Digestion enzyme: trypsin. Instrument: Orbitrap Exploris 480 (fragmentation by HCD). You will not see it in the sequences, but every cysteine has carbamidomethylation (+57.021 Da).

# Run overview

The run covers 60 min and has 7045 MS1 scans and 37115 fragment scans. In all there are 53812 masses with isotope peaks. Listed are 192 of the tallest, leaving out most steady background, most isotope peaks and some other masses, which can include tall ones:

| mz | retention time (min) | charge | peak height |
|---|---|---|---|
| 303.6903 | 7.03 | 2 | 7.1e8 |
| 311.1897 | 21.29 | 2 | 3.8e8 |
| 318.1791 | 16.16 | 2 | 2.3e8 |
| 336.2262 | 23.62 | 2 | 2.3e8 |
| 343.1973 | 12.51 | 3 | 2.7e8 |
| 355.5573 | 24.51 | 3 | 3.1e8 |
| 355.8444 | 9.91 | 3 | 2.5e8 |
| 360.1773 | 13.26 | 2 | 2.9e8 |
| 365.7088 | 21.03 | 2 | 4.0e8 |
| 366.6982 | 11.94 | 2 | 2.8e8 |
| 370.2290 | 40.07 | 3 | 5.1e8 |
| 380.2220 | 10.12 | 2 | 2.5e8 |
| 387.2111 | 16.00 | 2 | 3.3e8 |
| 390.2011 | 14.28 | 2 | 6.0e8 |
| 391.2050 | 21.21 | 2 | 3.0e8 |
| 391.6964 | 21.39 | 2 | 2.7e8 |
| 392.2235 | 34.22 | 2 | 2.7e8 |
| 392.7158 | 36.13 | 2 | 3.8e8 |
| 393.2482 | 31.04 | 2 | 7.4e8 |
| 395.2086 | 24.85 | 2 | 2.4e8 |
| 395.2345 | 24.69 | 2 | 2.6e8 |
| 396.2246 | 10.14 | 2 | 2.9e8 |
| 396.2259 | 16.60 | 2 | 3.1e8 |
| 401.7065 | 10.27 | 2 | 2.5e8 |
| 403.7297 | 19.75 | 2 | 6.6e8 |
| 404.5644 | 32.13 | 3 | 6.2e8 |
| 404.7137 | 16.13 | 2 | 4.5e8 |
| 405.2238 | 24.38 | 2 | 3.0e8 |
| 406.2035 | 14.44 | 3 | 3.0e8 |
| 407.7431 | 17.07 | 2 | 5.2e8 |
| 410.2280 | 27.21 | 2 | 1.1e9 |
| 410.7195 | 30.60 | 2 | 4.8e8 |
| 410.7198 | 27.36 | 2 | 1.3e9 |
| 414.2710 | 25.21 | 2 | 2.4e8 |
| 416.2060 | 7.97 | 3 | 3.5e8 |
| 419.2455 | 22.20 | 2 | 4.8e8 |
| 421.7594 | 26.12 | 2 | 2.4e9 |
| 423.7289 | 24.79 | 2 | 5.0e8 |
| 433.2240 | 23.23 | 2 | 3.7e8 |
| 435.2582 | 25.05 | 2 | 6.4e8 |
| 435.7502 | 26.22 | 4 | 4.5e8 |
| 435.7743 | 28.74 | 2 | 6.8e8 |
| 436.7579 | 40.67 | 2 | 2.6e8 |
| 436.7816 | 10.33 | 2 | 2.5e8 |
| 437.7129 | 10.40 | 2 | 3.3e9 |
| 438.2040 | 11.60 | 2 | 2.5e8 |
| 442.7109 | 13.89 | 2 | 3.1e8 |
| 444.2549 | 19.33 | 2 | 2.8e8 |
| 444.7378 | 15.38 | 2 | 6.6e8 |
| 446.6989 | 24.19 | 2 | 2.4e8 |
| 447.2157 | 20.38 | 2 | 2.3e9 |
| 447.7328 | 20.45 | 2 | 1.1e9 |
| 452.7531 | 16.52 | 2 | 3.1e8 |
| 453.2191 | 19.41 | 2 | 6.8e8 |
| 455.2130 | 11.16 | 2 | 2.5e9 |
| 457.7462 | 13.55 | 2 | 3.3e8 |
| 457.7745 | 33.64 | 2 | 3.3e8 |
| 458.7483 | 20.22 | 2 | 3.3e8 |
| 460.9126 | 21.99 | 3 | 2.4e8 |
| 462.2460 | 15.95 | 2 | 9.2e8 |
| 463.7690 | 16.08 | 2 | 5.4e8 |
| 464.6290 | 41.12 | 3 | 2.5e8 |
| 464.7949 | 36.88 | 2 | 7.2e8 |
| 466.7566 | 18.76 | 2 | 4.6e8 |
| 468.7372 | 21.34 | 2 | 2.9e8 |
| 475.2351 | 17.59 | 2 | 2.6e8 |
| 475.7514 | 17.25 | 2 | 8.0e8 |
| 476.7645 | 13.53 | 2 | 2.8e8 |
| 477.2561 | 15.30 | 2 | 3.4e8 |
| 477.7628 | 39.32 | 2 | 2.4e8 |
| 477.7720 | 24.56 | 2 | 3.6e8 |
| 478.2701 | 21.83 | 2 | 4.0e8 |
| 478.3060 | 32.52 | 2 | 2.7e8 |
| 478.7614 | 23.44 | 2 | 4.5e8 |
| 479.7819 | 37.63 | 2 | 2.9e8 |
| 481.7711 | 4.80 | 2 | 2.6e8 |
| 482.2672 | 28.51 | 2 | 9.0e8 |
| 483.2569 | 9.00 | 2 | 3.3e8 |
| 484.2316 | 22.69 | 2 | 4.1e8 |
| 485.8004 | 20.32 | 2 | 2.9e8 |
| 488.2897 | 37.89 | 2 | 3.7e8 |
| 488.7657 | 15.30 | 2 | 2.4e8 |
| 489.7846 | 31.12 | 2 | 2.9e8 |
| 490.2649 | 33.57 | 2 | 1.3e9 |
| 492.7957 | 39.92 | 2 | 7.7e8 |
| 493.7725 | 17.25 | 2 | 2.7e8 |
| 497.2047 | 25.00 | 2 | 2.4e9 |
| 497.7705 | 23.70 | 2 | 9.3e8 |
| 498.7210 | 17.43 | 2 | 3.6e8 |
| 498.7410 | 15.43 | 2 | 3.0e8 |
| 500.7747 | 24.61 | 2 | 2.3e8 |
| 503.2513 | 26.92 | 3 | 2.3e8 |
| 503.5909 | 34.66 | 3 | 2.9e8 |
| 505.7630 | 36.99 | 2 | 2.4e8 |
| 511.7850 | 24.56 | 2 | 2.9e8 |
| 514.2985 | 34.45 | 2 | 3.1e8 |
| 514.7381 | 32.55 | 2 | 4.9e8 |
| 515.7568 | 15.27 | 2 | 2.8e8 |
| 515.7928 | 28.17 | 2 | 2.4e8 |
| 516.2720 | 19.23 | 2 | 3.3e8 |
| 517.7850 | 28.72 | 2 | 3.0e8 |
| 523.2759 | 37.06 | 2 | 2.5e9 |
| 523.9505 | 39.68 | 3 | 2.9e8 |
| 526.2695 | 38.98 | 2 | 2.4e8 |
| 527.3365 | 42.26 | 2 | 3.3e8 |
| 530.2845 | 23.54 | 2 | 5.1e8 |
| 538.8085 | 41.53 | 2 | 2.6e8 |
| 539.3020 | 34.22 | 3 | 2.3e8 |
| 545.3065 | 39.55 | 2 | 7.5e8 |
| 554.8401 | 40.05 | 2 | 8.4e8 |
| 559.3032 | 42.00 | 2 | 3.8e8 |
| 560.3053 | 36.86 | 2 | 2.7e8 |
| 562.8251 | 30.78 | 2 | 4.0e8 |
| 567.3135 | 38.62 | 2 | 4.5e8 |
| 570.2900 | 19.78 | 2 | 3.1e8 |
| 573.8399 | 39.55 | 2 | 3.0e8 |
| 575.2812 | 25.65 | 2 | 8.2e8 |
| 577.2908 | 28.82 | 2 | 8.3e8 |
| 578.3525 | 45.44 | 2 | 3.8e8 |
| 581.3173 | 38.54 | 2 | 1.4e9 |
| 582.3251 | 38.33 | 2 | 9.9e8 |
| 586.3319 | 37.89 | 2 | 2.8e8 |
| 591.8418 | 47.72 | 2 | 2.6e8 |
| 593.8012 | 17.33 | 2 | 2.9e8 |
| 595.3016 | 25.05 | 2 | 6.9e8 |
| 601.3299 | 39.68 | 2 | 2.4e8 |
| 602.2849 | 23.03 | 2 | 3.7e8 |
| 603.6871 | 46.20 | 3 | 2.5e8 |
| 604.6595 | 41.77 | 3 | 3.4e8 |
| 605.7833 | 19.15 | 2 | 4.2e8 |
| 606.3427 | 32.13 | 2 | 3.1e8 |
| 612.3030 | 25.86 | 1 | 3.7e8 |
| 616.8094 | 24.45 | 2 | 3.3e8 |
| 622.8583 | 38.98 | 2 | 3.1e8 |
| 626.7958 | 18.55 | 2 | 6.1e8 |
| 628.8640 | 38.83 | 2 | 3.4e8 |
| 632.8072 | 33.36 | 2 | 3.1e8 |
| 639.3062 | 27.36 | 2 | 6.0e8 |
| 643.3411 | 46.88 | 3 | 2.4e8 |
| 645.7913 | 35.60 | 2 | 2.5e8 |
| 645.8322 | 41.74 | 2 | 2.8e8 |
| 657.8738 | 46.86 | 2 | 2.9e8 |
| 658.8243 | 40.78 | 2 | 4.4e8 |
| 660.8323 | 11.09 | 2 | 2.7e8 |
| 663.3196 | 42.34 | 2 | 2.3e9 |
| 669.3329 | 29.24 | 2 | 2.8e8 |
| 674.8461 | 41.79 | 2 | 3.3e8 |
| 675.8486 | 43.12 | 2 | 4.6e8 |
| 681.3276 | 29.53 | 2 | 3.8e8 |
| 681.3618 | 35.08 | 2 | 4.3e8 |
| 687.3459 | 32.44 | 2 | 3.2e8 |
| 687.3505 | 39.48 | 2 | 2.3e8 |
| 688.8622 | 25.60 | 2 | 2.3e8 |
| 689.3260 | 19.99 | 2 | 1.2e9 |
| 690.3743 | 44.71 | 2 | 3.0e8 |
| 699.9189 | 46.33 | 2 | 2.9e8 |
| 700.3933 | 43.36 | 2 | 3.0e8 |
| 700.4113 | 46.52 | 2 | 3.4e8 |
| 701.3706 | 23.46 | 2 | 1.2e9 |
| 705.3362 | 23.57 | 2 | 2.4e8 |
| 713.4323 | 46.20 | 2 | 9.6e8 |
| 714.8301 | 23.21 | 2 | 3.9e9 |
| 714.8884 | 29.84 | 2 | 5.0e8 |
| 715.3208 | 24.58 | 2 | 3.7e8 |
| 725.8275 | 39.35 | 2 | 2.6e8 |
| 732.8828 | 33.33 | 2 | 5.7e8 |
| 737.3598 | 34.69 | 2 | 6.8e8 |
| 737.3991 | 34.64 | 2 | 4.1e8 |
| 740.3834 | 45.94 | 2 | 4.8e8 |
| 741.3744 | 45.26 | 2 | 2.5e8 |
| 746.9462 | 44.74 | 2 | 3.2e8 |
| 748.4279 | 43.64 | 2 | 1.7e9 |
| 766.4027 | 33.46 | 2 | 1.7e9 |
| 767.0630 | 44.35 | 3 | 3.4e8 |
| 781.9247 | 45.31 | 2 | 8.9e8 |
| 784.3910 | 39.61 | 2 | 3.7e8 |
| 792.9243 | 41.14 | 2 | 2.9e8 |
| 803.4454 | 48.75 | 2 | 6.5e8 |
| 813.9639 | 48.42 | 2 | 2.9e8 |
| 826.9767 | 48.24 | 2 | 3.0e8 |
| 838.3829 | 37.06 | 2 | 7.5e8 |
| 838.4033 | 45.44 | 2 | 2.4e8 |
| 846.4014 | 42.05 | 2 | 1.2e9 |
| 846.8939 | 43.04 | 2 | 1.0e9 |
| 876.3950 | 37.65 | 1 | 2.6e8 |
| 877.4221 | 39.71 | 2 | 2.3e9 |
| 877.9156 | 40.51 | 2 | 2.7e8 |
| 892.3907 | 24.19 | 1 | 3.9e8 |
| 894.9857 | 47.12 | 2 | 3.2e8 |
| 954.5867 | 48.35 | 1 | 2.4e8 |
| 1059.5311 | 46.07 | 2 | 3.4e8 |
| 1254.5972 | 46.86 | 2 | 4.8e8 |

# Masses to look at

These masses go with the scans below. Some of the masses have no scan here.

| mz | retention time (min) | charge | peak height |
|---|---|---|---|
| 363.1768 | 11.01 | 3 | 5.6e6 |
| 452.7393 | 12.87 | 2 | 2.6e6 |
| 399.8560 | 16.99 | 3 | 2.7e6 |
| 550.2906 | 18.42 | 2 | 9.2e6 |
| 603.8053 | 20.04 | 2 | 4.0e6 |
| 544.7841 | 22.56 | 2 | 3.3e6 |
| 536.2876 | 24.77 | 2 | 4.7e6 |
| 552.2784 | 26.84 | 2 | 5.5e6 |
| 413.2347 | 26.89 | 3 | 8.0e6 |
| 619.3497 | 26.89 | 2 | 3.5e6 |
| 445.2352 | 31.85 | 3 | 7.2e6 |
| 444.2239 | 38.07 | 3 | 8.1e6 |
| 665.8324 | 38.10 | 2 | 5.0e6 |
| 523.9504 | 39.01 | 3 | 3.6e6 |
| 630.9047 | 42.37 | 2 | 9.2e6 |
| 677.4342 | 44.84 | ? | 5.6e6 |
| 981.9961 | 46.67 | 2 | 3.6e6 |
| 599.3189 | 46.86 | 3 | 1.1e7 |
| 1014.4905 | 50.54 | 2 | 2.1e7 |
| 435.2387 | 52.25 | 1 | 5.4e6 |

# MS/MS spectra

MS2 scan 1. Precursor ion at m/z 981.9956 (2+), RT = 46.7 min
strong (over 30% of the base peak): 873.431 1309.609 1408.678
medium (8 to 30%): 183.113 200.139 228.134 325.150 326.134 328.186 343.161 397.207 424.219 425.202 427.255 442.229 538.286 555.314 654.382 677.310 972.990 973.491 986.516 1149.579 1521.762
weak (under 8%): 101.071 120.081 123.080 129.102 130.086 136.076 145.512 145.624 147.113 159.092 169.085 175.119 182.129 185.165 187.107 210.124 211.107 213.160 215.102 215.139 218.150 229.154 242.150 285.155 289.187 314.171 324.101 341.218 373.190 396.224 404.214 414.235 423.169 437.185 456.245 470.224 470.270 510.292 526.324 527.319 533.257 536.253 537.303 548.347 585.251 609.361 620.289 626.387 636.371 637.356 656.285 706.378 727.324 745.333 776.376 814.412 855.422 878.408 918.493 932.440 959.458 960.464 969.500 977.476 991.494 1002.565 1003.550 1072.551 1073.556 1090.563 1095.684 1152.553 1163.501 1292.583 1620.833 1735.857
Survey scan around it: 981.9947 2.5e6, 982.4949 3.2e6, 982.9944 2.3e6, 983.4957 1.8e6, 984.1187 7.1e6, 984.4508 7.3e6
Possible peptides: {"QVDVLVCYLPVGSEDAAK": "99%"}
Peak annotations:
101.071 a1
129.102 y1-H2O
130.086 y1-NH3
136.076 Imm-Y
147.113 y1
185.165 int. VL-CO
187.107 int. VD-CO
200.139 a2
210.124 b2-H2O
211.107 b2-NH3
213.160 int. VL
215.102 int. VD
218.150 y2
228.134 b2
289.187 y3
314.171 int. VDV
324.101 int. CY
325.150 b3-H2O
326.134 b3-NH3
328.186 int. DVL
343.161 b3
373.190 int. LVC
404.214 y4
414.235 a4
423.169 int. VCY
424.219 b4-H2O
425.202 b4-NH3
427.255 int. VDVL
437.185 int. CYL
442.229 b4
470.224 int. PVGSE
527.319 a5
533.257 y5
536.253 int. LVCY
537.303 b5-H2O
538.286 b5-NH3
555.314 b5
585.251 int. PVGSED
620.289 y6
626.387 a6
636.371 b6-H2O
637.356 b6-NH3
654.382 b6
677.310 y7
776.376 y8
814.412 b7
855.422 y9-H2O
873.431 y9
959.458 b8-H2O
960.464 b8-H2O isotope
972.990 precursor-H2O++
973.491 precursor-NH3++
977.476 b8
986.516 y10
1072.551 b9-H2O
1073.556 b9-H2O isotope
1090.563 b9
1149.579 y11
1292.583 y12-NH3
1309.609 y12
1408.678 y13
1521.762 y14
1620.833 y15
1735.857 y16

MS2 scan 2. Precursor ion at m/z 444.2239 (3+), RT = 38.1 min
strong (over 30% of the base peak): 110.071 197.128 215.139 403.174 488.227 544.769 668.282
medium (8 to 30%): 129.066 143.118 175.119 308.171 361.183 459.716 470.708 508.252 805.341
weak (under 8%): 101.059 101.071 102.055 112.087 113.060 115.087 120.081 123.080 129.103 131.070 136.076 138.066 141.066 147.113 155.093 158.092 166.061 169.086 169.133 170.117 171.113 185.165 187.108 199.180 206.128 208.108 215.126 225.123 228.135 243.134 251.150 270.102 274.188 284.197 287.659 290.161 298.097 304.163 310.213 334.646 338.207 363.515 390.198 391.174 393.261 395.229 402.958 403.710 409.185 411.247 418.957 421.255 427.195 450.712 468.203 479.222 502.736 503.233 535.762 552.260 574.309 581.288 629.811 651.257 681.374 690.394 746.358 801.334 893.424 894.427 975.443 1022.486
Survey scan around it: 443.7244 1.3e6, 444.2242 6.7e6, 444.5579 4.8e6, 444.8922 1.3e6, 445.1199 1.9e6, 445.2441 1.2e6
Possible peptides: {"EILGIHCFGER": "99%"}
Peak annotations:
102.055 a1
110.071 Imm-H
112.087 Imm-R-NH3
120.081 Imm-F
143.118 int. LG-CO
158.092 y1-NH3
171.113 int. LG
175.119 y1
215.139 a2
225.123 b2-H2O
243.134 b2
251.150 int. IH
270.102 int. HC-CO
284.197 int. ILG
298.097 int. HC
304.163 y2
308.171 int. GIH
334.646 y5++
338.207 b3-H2O
361.183 y3
363.515 y9+++
395.229 b4-H2O
403.174 y6++
421.255 int. LGIH
450.712 y7-H2O++
459.716 y7++
468.203 int. GIHC
479.222 y8-H2O++
488.227 y8++
508.252 y4
535.762 y9-H2O++
544.769 y9++
651.257 y5-NH3
668.282 y5
805.341 y6
975.443 y8

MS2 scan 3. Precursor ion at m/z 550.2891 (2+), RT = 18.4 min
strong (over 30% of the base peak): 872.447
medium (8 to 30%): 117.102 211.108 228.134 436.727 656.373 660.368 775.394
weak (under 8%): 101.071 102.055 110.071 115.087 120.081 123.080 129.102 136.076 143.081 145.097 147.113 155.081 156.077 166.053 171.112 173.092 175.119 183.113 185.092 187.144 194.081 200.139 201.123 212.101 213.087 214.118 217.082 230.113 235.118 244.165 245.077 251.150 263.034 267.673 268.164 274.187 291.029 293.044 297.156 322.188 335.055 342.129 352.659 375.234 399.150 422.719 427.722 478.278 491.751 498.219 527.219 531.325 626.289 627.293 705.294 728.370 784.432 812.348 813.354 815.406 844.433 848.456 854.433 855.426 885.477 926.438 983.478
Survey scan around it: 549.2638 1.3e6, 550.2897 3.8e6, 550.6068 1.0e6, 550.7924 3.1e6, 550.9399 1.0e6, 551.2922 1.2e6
Possible peptides: {"VQPDEGVTVR": "99%"}
Peak annotations:
101.071 Imm-Q
102.055 Imm-E
175.119 y1
183.113 int. VT-H2O
185.092 int. PD-CO
200.139 a2
201.123 int. VT
211.108 b2-NH3
213.087 int. PD
217.082 int. DE-CO
228.134 b2
245.077 int. DE
274.187 y2
342.129 int. PDE
375.234 y3
399.150 int. PDEG
427.722 y8-H2O++
436.727 y8++
491.751 y9-H2O++
498.219 int. PDEGV
531.325 y5
660.368 y6
775.394 y7
854.433 y8-H2O
855.426 y8-NH3
872.447 y8
983.478 y9-NH3

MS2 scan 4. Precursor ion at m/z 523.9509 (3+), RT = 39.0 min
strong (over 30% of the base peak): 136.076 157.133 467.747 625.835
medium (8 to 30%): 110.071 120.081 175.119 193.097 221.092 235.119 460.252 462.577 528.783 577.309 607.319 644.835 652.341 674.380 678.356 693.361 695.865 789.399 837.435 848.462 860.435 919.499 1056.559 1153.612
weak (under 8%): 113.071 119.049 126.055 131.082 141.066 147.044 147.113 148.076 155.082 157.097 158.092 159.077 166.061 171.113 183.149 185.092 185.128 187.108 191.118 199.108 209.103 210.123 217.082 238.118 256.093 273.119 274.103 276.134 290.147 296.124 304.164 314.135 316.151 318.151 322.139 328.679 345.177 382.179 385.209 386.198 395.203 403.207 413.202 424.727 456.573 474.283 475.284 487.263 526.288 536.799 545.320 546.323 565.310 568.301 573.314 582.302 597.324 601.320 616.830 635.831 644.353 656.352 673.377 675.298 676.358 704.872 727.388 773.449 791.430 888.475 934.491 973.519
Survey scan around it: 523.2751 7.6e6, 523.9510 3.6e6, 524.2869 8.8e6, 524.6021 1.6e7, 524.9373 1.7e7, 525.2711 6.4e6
Possible peptides: {"FAAAVGRGTAAVHWR": "40%"}
Peak annotations:
110.071 Imm-H
120.081 Imm-F
158.092 y1-NH3
175.119 y1
191.118 a2
290.147 b3
328.679 b7-NH3++
460.252 b5
487.263 b11++
536.799 b12++
597.324 y4
656.352 b7-NH3
673.377 b7
973.519 b11
Looks chimeric with: YGTPPHAGLAFGLDR (3+), giving b2 221.092, b3 322.139, y5 607.319, y6 678.356, y8 848.462, y9 919.499, y10 1056.559, y11 1153.612

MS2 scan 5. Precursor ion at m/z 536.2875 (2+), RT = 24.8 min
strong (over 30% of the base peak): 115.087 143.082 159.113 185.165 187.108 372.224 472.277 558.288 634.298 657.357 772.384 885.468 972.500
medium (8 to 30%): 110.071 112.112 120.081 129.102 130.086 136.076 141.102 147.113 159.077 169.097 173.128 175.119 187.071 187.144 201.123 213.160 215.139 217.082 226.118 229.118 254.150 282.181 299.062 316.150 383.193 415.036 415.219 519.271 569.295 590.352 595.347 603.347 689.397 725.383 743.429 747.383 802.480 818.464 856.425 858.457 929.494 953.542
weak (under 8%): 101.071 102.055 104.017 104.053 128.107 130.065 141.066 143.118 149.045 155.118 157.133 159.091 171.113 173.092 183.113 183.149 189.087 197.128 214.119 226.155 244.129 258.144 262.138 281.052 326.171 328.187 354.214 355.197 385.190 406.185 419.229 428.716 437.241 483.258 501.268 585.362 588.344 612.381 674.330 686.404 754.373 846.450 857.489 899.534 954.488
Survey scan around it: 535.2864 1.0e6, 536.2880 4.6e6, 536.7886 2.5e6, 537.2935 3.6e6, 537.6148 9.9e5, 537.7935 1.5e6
Possible peptides: {"VSIDVGEPQK": "99%"}
Peak annotations:
101.071 Imm-Q
102.055 Imm-E
129.102 y1-H2O
130.086 y1-NH3
147.113 y1
159.113 a2
169.097 b2-H2O
187.108 b2
258.144 y2-NH3
282.181 b3-H2O
316.150 int. SID
328.187 int. IDV
354.214 y3-H2O
355.197 y3-NH3
372.224 y3
383.193 int. VGEP
415.219 b4
483.258 y4-H2O
501.268 y4
558.288 y5
657.357 y6
754.373 y7-H2O
772.384 y7
885.468 y8
954.488 y9-H2O
972.500 y9

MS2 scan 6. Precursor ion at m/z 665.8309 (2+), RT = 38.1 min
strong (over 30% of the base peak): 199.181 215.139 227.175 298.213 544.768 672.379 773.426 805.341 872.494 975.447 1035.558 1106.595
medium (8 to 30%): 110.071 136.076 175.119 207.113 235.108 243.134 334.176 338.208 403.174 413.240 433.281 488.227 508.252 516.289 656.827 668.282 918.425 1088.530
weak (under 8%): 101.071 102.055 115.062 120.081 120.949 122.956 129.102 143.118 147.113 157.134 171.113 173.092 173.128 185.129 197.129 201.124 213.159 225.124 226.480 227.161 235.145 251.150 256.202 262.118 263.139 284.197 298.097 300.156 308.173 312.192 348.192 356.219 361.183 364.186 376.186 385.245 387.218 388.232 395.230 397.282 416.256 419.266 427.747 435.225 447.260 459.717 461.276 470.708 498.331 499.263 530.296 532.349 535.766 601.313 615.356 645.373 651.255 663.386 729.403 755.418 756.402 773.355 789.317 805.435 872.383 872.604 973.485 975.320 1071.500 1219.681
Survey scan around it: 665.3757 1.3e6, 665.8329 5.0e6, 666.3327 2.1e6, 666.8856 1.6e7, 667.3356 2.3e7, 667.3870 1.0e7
Same neutral mass as scan 2, in a different charge state and at about the same time. Shared peaks include that scan's y4, y5, y6, y6++, y7++, y8, y8++ and y9++.
Possible peptides: {"EILGIHCFGER": "99%"}
Peak annotations:
102.055 a1
110.071 Imm-H
120.081 Imm-F
175.119 y1
215.139 a2
225.124 b2-H2O
243.134 b2
284.197 int. ILG
308.173 int. GIH
338.208 b3-H2O
356.219 b3
361.183 y3
385.245 a4
395.230 b4-H2O
397.282 int. ILGI
403.174 y6++
413.240 b4
459.717 y7++
488.227 y8++
508.252 y4
535.766 y9-H2O++
544.768 y9++
601.313 y10++
645.373 b6-H2O
651.255 y5-NH3
656.827 precursor-H2O++
663.386 b6
668.282 y5
805.341 y6
918.425 y7
975.447 y8
1071.500 y9-NH3
1088.530 y9

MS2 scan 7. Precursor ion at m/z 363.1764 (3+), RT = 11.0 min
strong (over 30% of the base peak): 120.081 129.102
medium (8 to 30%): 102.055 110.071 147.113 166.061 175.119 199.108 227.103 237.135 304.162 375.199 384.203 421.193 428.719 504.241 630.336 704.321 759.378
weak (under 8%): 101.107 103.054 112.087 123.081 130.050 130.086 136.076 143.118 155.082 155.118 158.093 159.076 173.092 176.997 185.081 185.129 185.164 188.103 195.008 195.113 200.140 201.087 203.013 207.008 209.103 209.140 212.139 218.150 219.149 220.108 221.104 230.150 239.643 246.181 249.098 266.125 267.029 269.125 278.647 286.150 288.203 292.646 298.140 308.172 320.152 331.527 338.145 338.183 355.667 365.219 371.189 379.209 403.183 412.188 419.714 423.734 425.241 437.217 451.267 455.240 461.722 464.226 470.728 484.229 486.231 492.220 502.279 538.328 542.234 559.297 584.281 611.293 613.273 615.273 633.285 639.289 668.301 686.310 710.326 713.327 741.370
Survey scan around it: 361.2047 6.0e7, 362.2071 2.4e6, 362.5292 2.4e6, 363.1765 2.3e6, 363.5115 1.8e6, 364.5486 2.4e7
Possible peptides: {"FVHAEEAER": "99%"}
Peak annotations:
102.055 Imm-E
110.071 Imm-H
112.087 Imm-R-NH3
120.081 Imm-F
158.093 y1-NH3
175.119 y1
188.103 y3++
219.149 a2
286.150 y2-H2O
292.646 b5++
304.162 y2
308.172 int. VHA
338.145 int. HAE
375.199 y3
384.203 b3
412.188 y7-H2O++
421.193 y7++
437.217 int. VHAE
455.240 b4
461.722 y8-H2O++
470.728 y8++
486.231 y4-H2O
504.241 y4
584.281 b5
615.273 y5-H2O
633.285 y5
686.310 y6-H2O
704.321 y6
713.327 b6

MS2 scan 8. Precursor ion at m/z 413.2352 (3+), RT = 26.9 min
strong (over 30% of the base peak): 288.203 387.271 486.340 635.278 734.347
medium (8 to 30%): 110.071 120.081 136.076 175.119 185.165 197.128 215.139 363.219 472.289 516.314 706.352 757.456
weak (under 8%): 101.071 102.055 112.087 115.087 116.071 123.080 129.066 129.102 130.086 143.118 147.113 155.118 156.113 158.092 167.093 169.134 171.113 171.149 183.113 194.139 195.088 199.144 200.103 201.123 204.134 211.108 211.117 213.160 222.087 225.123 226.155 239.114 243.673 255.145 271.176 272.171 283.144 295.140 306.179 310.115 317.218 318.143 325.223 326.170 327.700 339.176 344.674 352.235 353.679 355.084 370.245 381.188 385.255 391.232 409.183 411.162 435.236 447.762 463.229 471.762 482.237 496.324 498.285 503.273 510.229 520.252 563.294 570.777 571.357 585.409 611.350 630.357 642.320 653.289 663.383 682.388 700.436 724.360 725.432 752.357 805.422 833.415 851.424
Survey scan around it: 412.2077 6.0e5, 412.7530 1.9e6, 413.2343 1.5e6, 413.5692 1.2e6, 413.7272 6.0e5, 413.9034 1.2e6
Possible peptides: {"EITHGDVVVIR": "99%"}
Peak annotations:
102.055 a1
110.071 Imm-H
112.087 Imm-R-NH3
158.092 y1-NH3
167.093 int. HG-CO
171.149 int. VV-CO
175.119 y1
185.165 int. VI-CO
194.139 y3++
195.088 int. HG
199.144 int. VV
211.117 int. TH-CO
213.160 int. VI
215.139 a2
225.123 b2-H2O
239.114 int. TH
243.673 y4++
271.176 y2-NH3
288.203 y2
310.115 int. HGD
318.143 b6-H2O++
326.170 b3-H2O
370.245 y3-NH3
387.271 y3
409.183 int. HGDV
411.162 int. THGD
447.762 y8++
463.229 b4-H2O
486.340 y4
498.285 y9++
520.252 b5-H2O
585.409 y5
635.278 b6-H2O
653.289 b6
700.436 y6
724.360 a7
734.347 b7-H2O
752.357 b7
757.456 y7
833.415 b8-H2O
851.424 b8

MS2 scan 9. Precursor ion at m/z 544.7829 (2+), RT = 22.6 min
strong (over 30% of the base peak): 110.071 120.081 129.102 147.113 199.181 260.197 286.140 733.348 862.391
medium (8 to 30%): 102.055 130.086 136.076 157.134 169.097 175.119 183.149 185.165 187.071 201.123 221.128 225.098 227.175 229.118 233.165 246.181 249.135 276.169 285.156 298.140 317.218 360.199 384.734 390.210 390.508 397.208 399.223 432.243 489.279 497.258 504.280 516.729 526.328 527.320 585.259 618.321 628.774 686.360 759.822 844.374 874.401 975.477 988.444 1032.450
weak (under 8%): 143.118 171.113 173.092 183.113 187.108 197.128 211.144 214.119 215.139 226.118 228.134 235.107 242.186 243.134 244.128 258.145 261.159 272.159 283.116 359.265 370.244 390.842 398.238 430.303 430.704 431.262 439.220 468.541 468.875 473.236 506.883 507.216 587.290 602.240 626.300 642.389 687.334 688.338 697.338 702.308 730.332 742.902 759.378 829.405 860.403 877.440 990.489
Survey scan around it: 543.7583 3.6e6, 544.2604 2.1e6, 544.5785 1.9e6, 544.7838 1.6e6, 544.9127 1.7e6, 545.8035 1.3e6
Possible peptides: {"LLEDEVNTR": "99%"}
Peak annotations:
102.055 Imm-E
175.119 y1
199.181 a2
227.175 b2
276.169 y2
390.210 y3
489.279 y4
618.321 y5
733.348 y6
844.374 y7-H2O
862.391 y7
975.477 y8

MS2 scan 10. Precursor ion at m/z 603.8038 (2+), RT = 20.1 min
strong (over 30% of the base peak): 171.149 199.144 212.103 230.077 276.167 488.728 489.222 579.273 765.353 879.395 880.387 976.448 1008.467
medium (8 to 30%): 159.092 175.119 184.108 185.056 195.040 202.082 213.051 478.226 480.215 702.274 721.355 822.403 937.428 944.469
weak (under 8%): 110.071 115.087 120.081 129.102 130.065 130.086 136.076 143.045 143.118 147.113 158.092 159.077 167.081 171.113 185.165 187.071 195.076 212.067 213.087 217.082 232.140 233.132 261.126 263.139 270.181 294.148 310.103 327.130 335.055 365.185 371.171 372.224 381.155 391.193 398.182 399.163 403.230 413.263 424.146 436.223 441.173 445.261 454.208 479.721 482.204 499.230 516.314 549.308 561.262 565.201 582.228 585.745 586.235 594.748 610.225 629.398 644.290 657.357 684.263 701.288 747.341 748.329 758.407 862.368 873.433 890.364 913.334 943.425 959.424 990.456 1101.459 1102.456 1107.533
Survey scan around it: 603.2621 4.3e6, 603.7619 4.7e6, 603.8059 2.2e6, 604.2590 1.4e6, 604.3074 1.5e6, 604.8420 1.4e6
Possible peptides: {"VVADTGDIAAM(ox)K": "99%"}
Peak annotations:
129.102 y1-H2O
130.086 y1-NH3
147.113 y1
171.149 a2
199.144 b2
270.181 b3
294.148 y2
365.185 y3
372.224 y4-CH4SO
436.223 y4
549.308 y5
657.357 y7-CH4SO
721.355 y7
758.407 y8-CH4SO
822.403 y8
873.433 y9-CH4SO
937.428 y9
944.469 y10-CH4SO
990.456 y10-H2O
1008.467 y10
1107.533 y11

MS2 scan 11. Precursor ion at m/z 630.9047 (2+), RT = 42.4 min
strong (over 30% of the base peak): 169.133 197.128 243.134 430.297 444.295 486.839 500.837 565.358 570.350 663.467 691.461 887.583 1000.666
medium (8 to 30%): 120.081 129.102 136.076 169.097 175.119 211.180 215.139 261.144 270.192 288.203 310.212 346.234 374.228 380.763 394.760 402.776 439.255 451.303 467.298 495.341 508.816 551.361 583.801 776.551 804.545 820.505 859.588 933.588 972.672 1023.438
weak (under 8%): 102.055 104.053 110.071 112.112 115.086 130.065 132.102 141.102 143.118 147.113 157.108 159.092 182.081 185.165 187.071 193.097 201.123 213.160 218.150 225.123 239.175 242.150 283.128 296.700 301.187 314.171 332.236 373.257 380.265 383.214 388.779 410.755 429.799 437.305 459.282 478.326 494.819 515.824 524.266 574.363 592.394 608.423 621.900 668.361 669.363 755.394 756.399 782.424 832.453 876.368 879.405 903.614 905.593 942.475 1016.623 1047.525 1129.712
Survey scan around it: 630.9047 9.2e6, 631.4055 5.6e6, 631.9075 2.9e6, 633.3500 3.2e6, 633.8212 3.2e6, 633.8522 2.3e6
Possible peptides: {"RLPKPVPVIEL": "99%"}
Peak annotations:
102.055 Imm-E
132.102 y1
243.134 y2-H2O
261.144 y2
270.192 b2
296.700 b5++
310.212 int. PVI
346.234 b6++
374.228 y3
394.760 b7++
439.255 int. PVIE
444.295 b8++
495.341 b4
500.837 b9++
565.358 b10++
570.350 y5
592.394 b5
621.900 precursor-H2O++
663.467 a6
691.461 b6
859.588 a8
887.583 b8
972.672 a9
1000.666 b9
1129.712 b10

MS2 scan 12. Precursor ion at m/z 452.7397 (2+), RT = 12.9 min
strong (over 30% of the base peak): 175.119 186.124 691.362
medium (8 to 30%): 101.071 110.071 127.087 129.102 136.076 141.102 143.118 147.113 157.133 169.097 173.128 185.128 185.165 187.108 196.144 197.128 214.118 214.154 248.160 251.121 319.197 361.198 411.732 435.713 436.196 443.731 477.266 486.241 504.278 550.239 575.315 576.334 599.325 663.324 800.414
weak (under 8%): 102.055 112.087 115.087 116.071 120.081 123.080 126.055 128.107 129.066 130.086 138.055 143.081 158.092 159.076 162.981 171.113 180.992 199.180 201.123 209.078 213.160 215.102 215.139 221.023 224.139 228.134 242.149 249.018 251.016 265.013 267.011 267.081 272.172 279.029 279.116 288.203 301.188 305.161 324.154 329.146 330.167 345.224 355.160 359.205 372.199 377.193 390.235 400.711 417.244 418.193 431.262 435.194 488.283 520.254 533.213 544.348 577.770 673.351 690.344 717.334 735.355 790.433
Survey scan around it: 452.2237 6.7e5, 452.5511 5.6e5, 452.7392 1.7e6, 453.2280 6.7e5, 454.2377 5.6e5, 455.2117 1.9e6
Possible peptides: {"NVDVSAATK": "99%"}
Peak annotations:
129.102 y1-H2O
130.086 y1-NH3
147.113 y1
186.124 a2
187.108 y4-NH3++
214.118 b2
248.160 y2
301.188 y3-H2O
319.197 y3
329.146 b3
390.235 y4
443.731 precursor-H2O++
477.266 y5
576.334 y6
673.351 y7-H2O
691.362 y7
790.433 y8

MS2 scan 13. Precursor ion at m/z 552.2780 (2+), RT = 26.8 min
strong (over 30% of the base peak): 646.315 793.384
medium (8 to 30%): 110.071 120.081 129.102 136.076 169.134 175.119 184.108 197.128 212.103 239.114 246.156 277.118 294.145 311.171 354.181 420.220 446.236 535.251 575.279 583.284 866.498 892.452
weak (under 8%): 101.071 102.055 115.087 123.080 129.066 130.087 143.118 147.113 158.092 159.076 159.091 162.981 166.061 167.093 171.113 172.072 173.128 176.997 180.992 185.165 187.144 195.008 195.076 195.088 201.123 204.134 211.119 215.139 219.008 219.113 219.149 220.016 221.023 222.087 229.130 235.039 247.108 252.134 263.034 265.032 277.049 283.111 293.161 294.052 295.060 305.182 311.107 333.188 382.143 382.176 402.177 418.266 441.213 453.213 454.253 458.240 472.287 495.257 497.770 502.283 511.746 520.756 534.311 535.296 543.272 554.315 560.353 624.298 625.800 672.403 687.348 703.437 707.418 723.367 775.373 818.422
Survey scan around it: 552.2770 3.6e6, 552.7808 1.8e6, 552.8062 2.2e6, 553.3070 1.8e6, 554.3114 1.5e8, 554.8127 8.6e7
Possible peptides: {"NPVFAEAEAR": "99%"}
Peak annotations:
102.055 Imm-E
120.081 Imm-F
158.092 y1-NH3
169.134 int. PV-CO
175.119 y1
184.108 a2
195.076 b2-NH3
197.128 int. PV
212.103 b2
219.113 int. FA
229.130 y2-NH3
246.156 y2
293.161 b3-H2O
294.145 b3-NH3
311.171 b3
441.213 b4-NH3
446.236 y4
458.240 b4
495.257 y9++
543.272 precursor-H2O++
575.279 y5
646.315 y6
775.373 y7-H2O
793.384 y7
892.452 y8
Looks chimeric with: THYTLALTGK (2+), giving y1 147.113, y2 204.134, b2 239.114, y3 305.182, b3 402.177, y4 418.266, b6 687.348, y7 703.437, y8 866.498

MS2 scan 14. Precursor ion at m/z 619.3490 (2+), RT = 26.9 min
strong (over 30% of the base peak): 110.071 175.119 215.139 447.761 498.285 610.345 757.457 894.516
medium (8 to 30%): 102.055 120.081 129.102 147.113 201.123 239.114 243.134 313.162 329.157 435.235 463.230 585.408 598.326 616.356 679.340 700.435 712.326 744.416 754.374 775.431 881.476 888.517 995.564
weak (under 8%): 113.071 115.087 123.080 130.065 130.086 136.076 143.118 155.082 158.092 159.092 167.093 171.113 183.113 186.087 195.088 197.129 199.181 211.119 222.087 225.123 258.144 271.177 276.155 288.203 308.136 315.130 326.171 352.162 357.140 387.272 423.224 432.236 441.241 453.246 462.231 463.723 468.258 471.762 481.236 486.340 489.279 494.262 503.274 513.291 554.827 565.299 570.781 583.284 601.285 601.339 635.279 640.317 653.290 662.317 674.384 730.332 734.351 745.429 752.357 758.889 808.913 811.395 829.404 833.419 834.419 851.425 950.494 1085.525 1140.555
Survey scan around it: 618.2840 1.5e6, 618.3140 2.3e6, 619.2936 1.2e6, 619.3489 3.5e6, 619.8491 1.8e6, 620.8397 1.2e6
Same neutral mass as scan 8, in a different charge state and at about the same time. Recurring here: scan 8's y2, y3, y4, y5, y6, y7, y8++ and y9++.
Possible peptides: {"EITHGDVVVIR": "99%"}
Peak annotations:
102.055 a1
110.071 Imm-H
158.092 y1-NH3
167.093 int. HG-CO
175.119 y1
195.088 int. HG
211.119 int. TH-CO
215.139 a2
225.123 b2-H2O
239.114 int. TH
243.134 b2
271.177 y2-NH3
288.203 y2
326.171 b3-H2O
387.272 y3
447.761 y8++
453.246 a4
463.230 b4-H2O
481.236 b4
486.340 y4
489.279 y9-H2O++
498.285 y9++
554.827 y10++
585.408 y5
610.345 precursor-H2O++
635.279 b6-H2O
653.290 b6
700.435 y6
734.351 b7-H2O
752.357 b7
757.457 y7
833.419 b8-H2O
851.425 b8
894.516 y8
950.494 b9
995.564 y9

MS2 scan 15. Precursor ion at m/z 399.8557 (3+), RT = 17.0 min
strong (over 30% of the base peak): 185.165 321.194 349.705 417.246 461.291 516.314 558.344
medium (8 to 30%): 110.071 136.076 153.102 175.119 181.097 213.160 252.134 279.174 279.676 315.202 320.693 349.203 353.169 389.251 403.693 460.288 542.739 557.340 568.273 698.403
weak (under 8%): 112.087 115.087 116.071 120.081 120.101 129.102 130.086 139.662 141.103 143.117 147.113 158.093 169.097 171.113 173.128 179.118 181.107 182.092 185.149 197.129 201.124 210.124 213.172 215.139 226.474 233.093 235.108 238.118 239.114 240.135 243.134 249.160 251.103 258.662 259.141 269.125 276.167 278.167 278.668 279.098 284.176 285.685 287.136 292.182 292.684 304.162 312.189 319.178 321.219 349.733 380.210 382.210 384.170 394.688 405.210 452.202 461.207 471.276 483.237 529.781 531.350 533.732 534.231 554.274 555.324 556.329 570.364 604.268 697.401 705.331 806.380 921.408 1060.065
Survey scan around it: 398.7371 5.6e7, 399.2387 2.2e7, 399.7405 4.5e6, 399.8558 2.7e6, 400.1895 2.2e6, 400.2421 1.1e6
Possible peptides: {"LYDTHYTER": "99%"}
Peak annotations:
110.071 Imm-H
112.087 Imm-R-NH3
136.076 Imm-Y
158.093 y1-NH3
175.119 y1
249.160 a2
259.141 b2-H2O
287.136 y2-NH3
304.162 y2
353.169 y5++
394.688 y6-H2O++
403.693 y6++
405.210 y3
452.202 y7-H2O++
461.207 y7++
533.732 y8-H2O++
534.231 y8-NH3++
542.739 y8++
568.273 y4
705.331 y5
806.380 y6
921.408 y7

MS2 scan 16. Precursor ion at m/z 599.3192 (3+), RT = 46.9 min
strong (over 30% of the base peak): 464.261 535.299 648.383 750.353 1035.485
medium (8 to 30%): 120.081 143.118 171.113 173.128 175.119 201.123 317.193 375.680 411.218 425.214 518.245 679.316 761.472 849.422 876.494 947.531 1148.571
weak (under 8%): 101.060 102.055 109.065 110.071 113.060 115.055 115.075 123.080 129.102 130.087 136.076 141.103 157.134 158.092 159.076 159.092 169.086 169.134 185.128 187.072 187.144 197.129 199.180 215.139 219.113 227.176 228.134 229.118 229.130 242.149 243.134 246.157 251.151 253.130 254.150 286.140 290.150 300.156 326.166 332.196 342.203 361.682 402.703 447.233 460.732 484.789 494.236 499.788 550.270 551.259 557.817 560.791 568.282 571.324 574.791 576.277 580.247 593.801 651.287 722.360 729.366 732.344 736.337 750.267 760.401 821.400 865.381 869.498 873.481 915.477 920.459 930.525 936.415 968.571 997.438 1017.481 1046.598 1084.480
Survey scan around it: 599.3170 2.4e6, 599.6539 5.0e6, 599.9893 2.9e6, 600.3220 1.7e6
Possible peptides: {"VAEGHGQAVADILAFAAR": "99%"}
Peak annotations:
102.055 Imm-E
110.071 Imm-H
120.081 Imm-F
143.118 a2
157.134 int. LA-CO
158.092 y1-NH3
159.076 int. EG-CO
171.113 b2
175.119 y1
185.128 int. LA
187.072 int. EG
199.180 int. IL-CO
201.123 int. DI-CO
219.113 int. AF
227.176 int. IL
229.118 int. DI
229.130 y2-NH3
242.149 int. AVA
246.157 y2
286.140 int. VAD
290.150 int. AFA
300.156 b3
317.193 y3
332.196 int. LAF
342.203 int. DIL
375.680 b8++
425.214 b9++
447.233 y4-NH3
460.732 b10++
464.261 y4
494.236 b5
518.245 b11++
535.299 y5
551.259 b6
574.791 b12++
648.383 y6
679.316 b7
722.360 a8
732.344 b8-H2O
750.353 b8
761.472 y7
849.422 b9
876.494 y8
920.459 b10
947.531 y9
1017.481 b11-H2O
1035.485 b11
1046.598 y10
1148.571 b12

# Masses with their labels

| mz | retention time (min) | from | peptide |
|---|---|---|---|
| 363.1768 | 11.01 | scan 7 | FVHAEEAER |
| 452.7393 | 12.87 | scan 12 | NVDVSAATK |
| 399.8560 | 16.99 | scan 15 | LYDTHYTER |
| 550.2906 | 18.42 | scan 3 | VQPDEGVTVR |
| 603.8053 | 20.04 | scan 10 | VVADTGDIAAM(ox)K |
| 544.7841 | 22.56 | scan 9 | LLEDEVNTR |
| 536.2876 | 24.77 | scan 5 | VSIDVGEPQK |
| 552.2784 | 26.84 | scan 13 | NPVFAEAEAR |
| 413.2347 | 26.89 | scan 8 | EITHGDVVVIR |
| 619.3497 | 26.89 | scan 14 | EITHGDVVVIR |
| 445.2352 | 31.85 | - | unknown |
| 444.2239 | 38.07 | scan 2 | EILGIHCFGER |
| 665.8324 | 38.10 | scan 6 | EILGIHCFGER |
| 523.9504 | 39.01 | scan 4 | FAAAVGRGTAAVHWR (only a guess) |
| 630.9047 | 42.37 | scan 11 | RLPKPVPVIEL |
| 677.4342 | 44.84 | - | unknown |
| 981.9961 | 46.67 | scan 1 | QVDVLVCYLPVGSEDAAK |
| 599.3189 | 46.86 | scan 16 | VAEGHGQAVADILAFAAR |
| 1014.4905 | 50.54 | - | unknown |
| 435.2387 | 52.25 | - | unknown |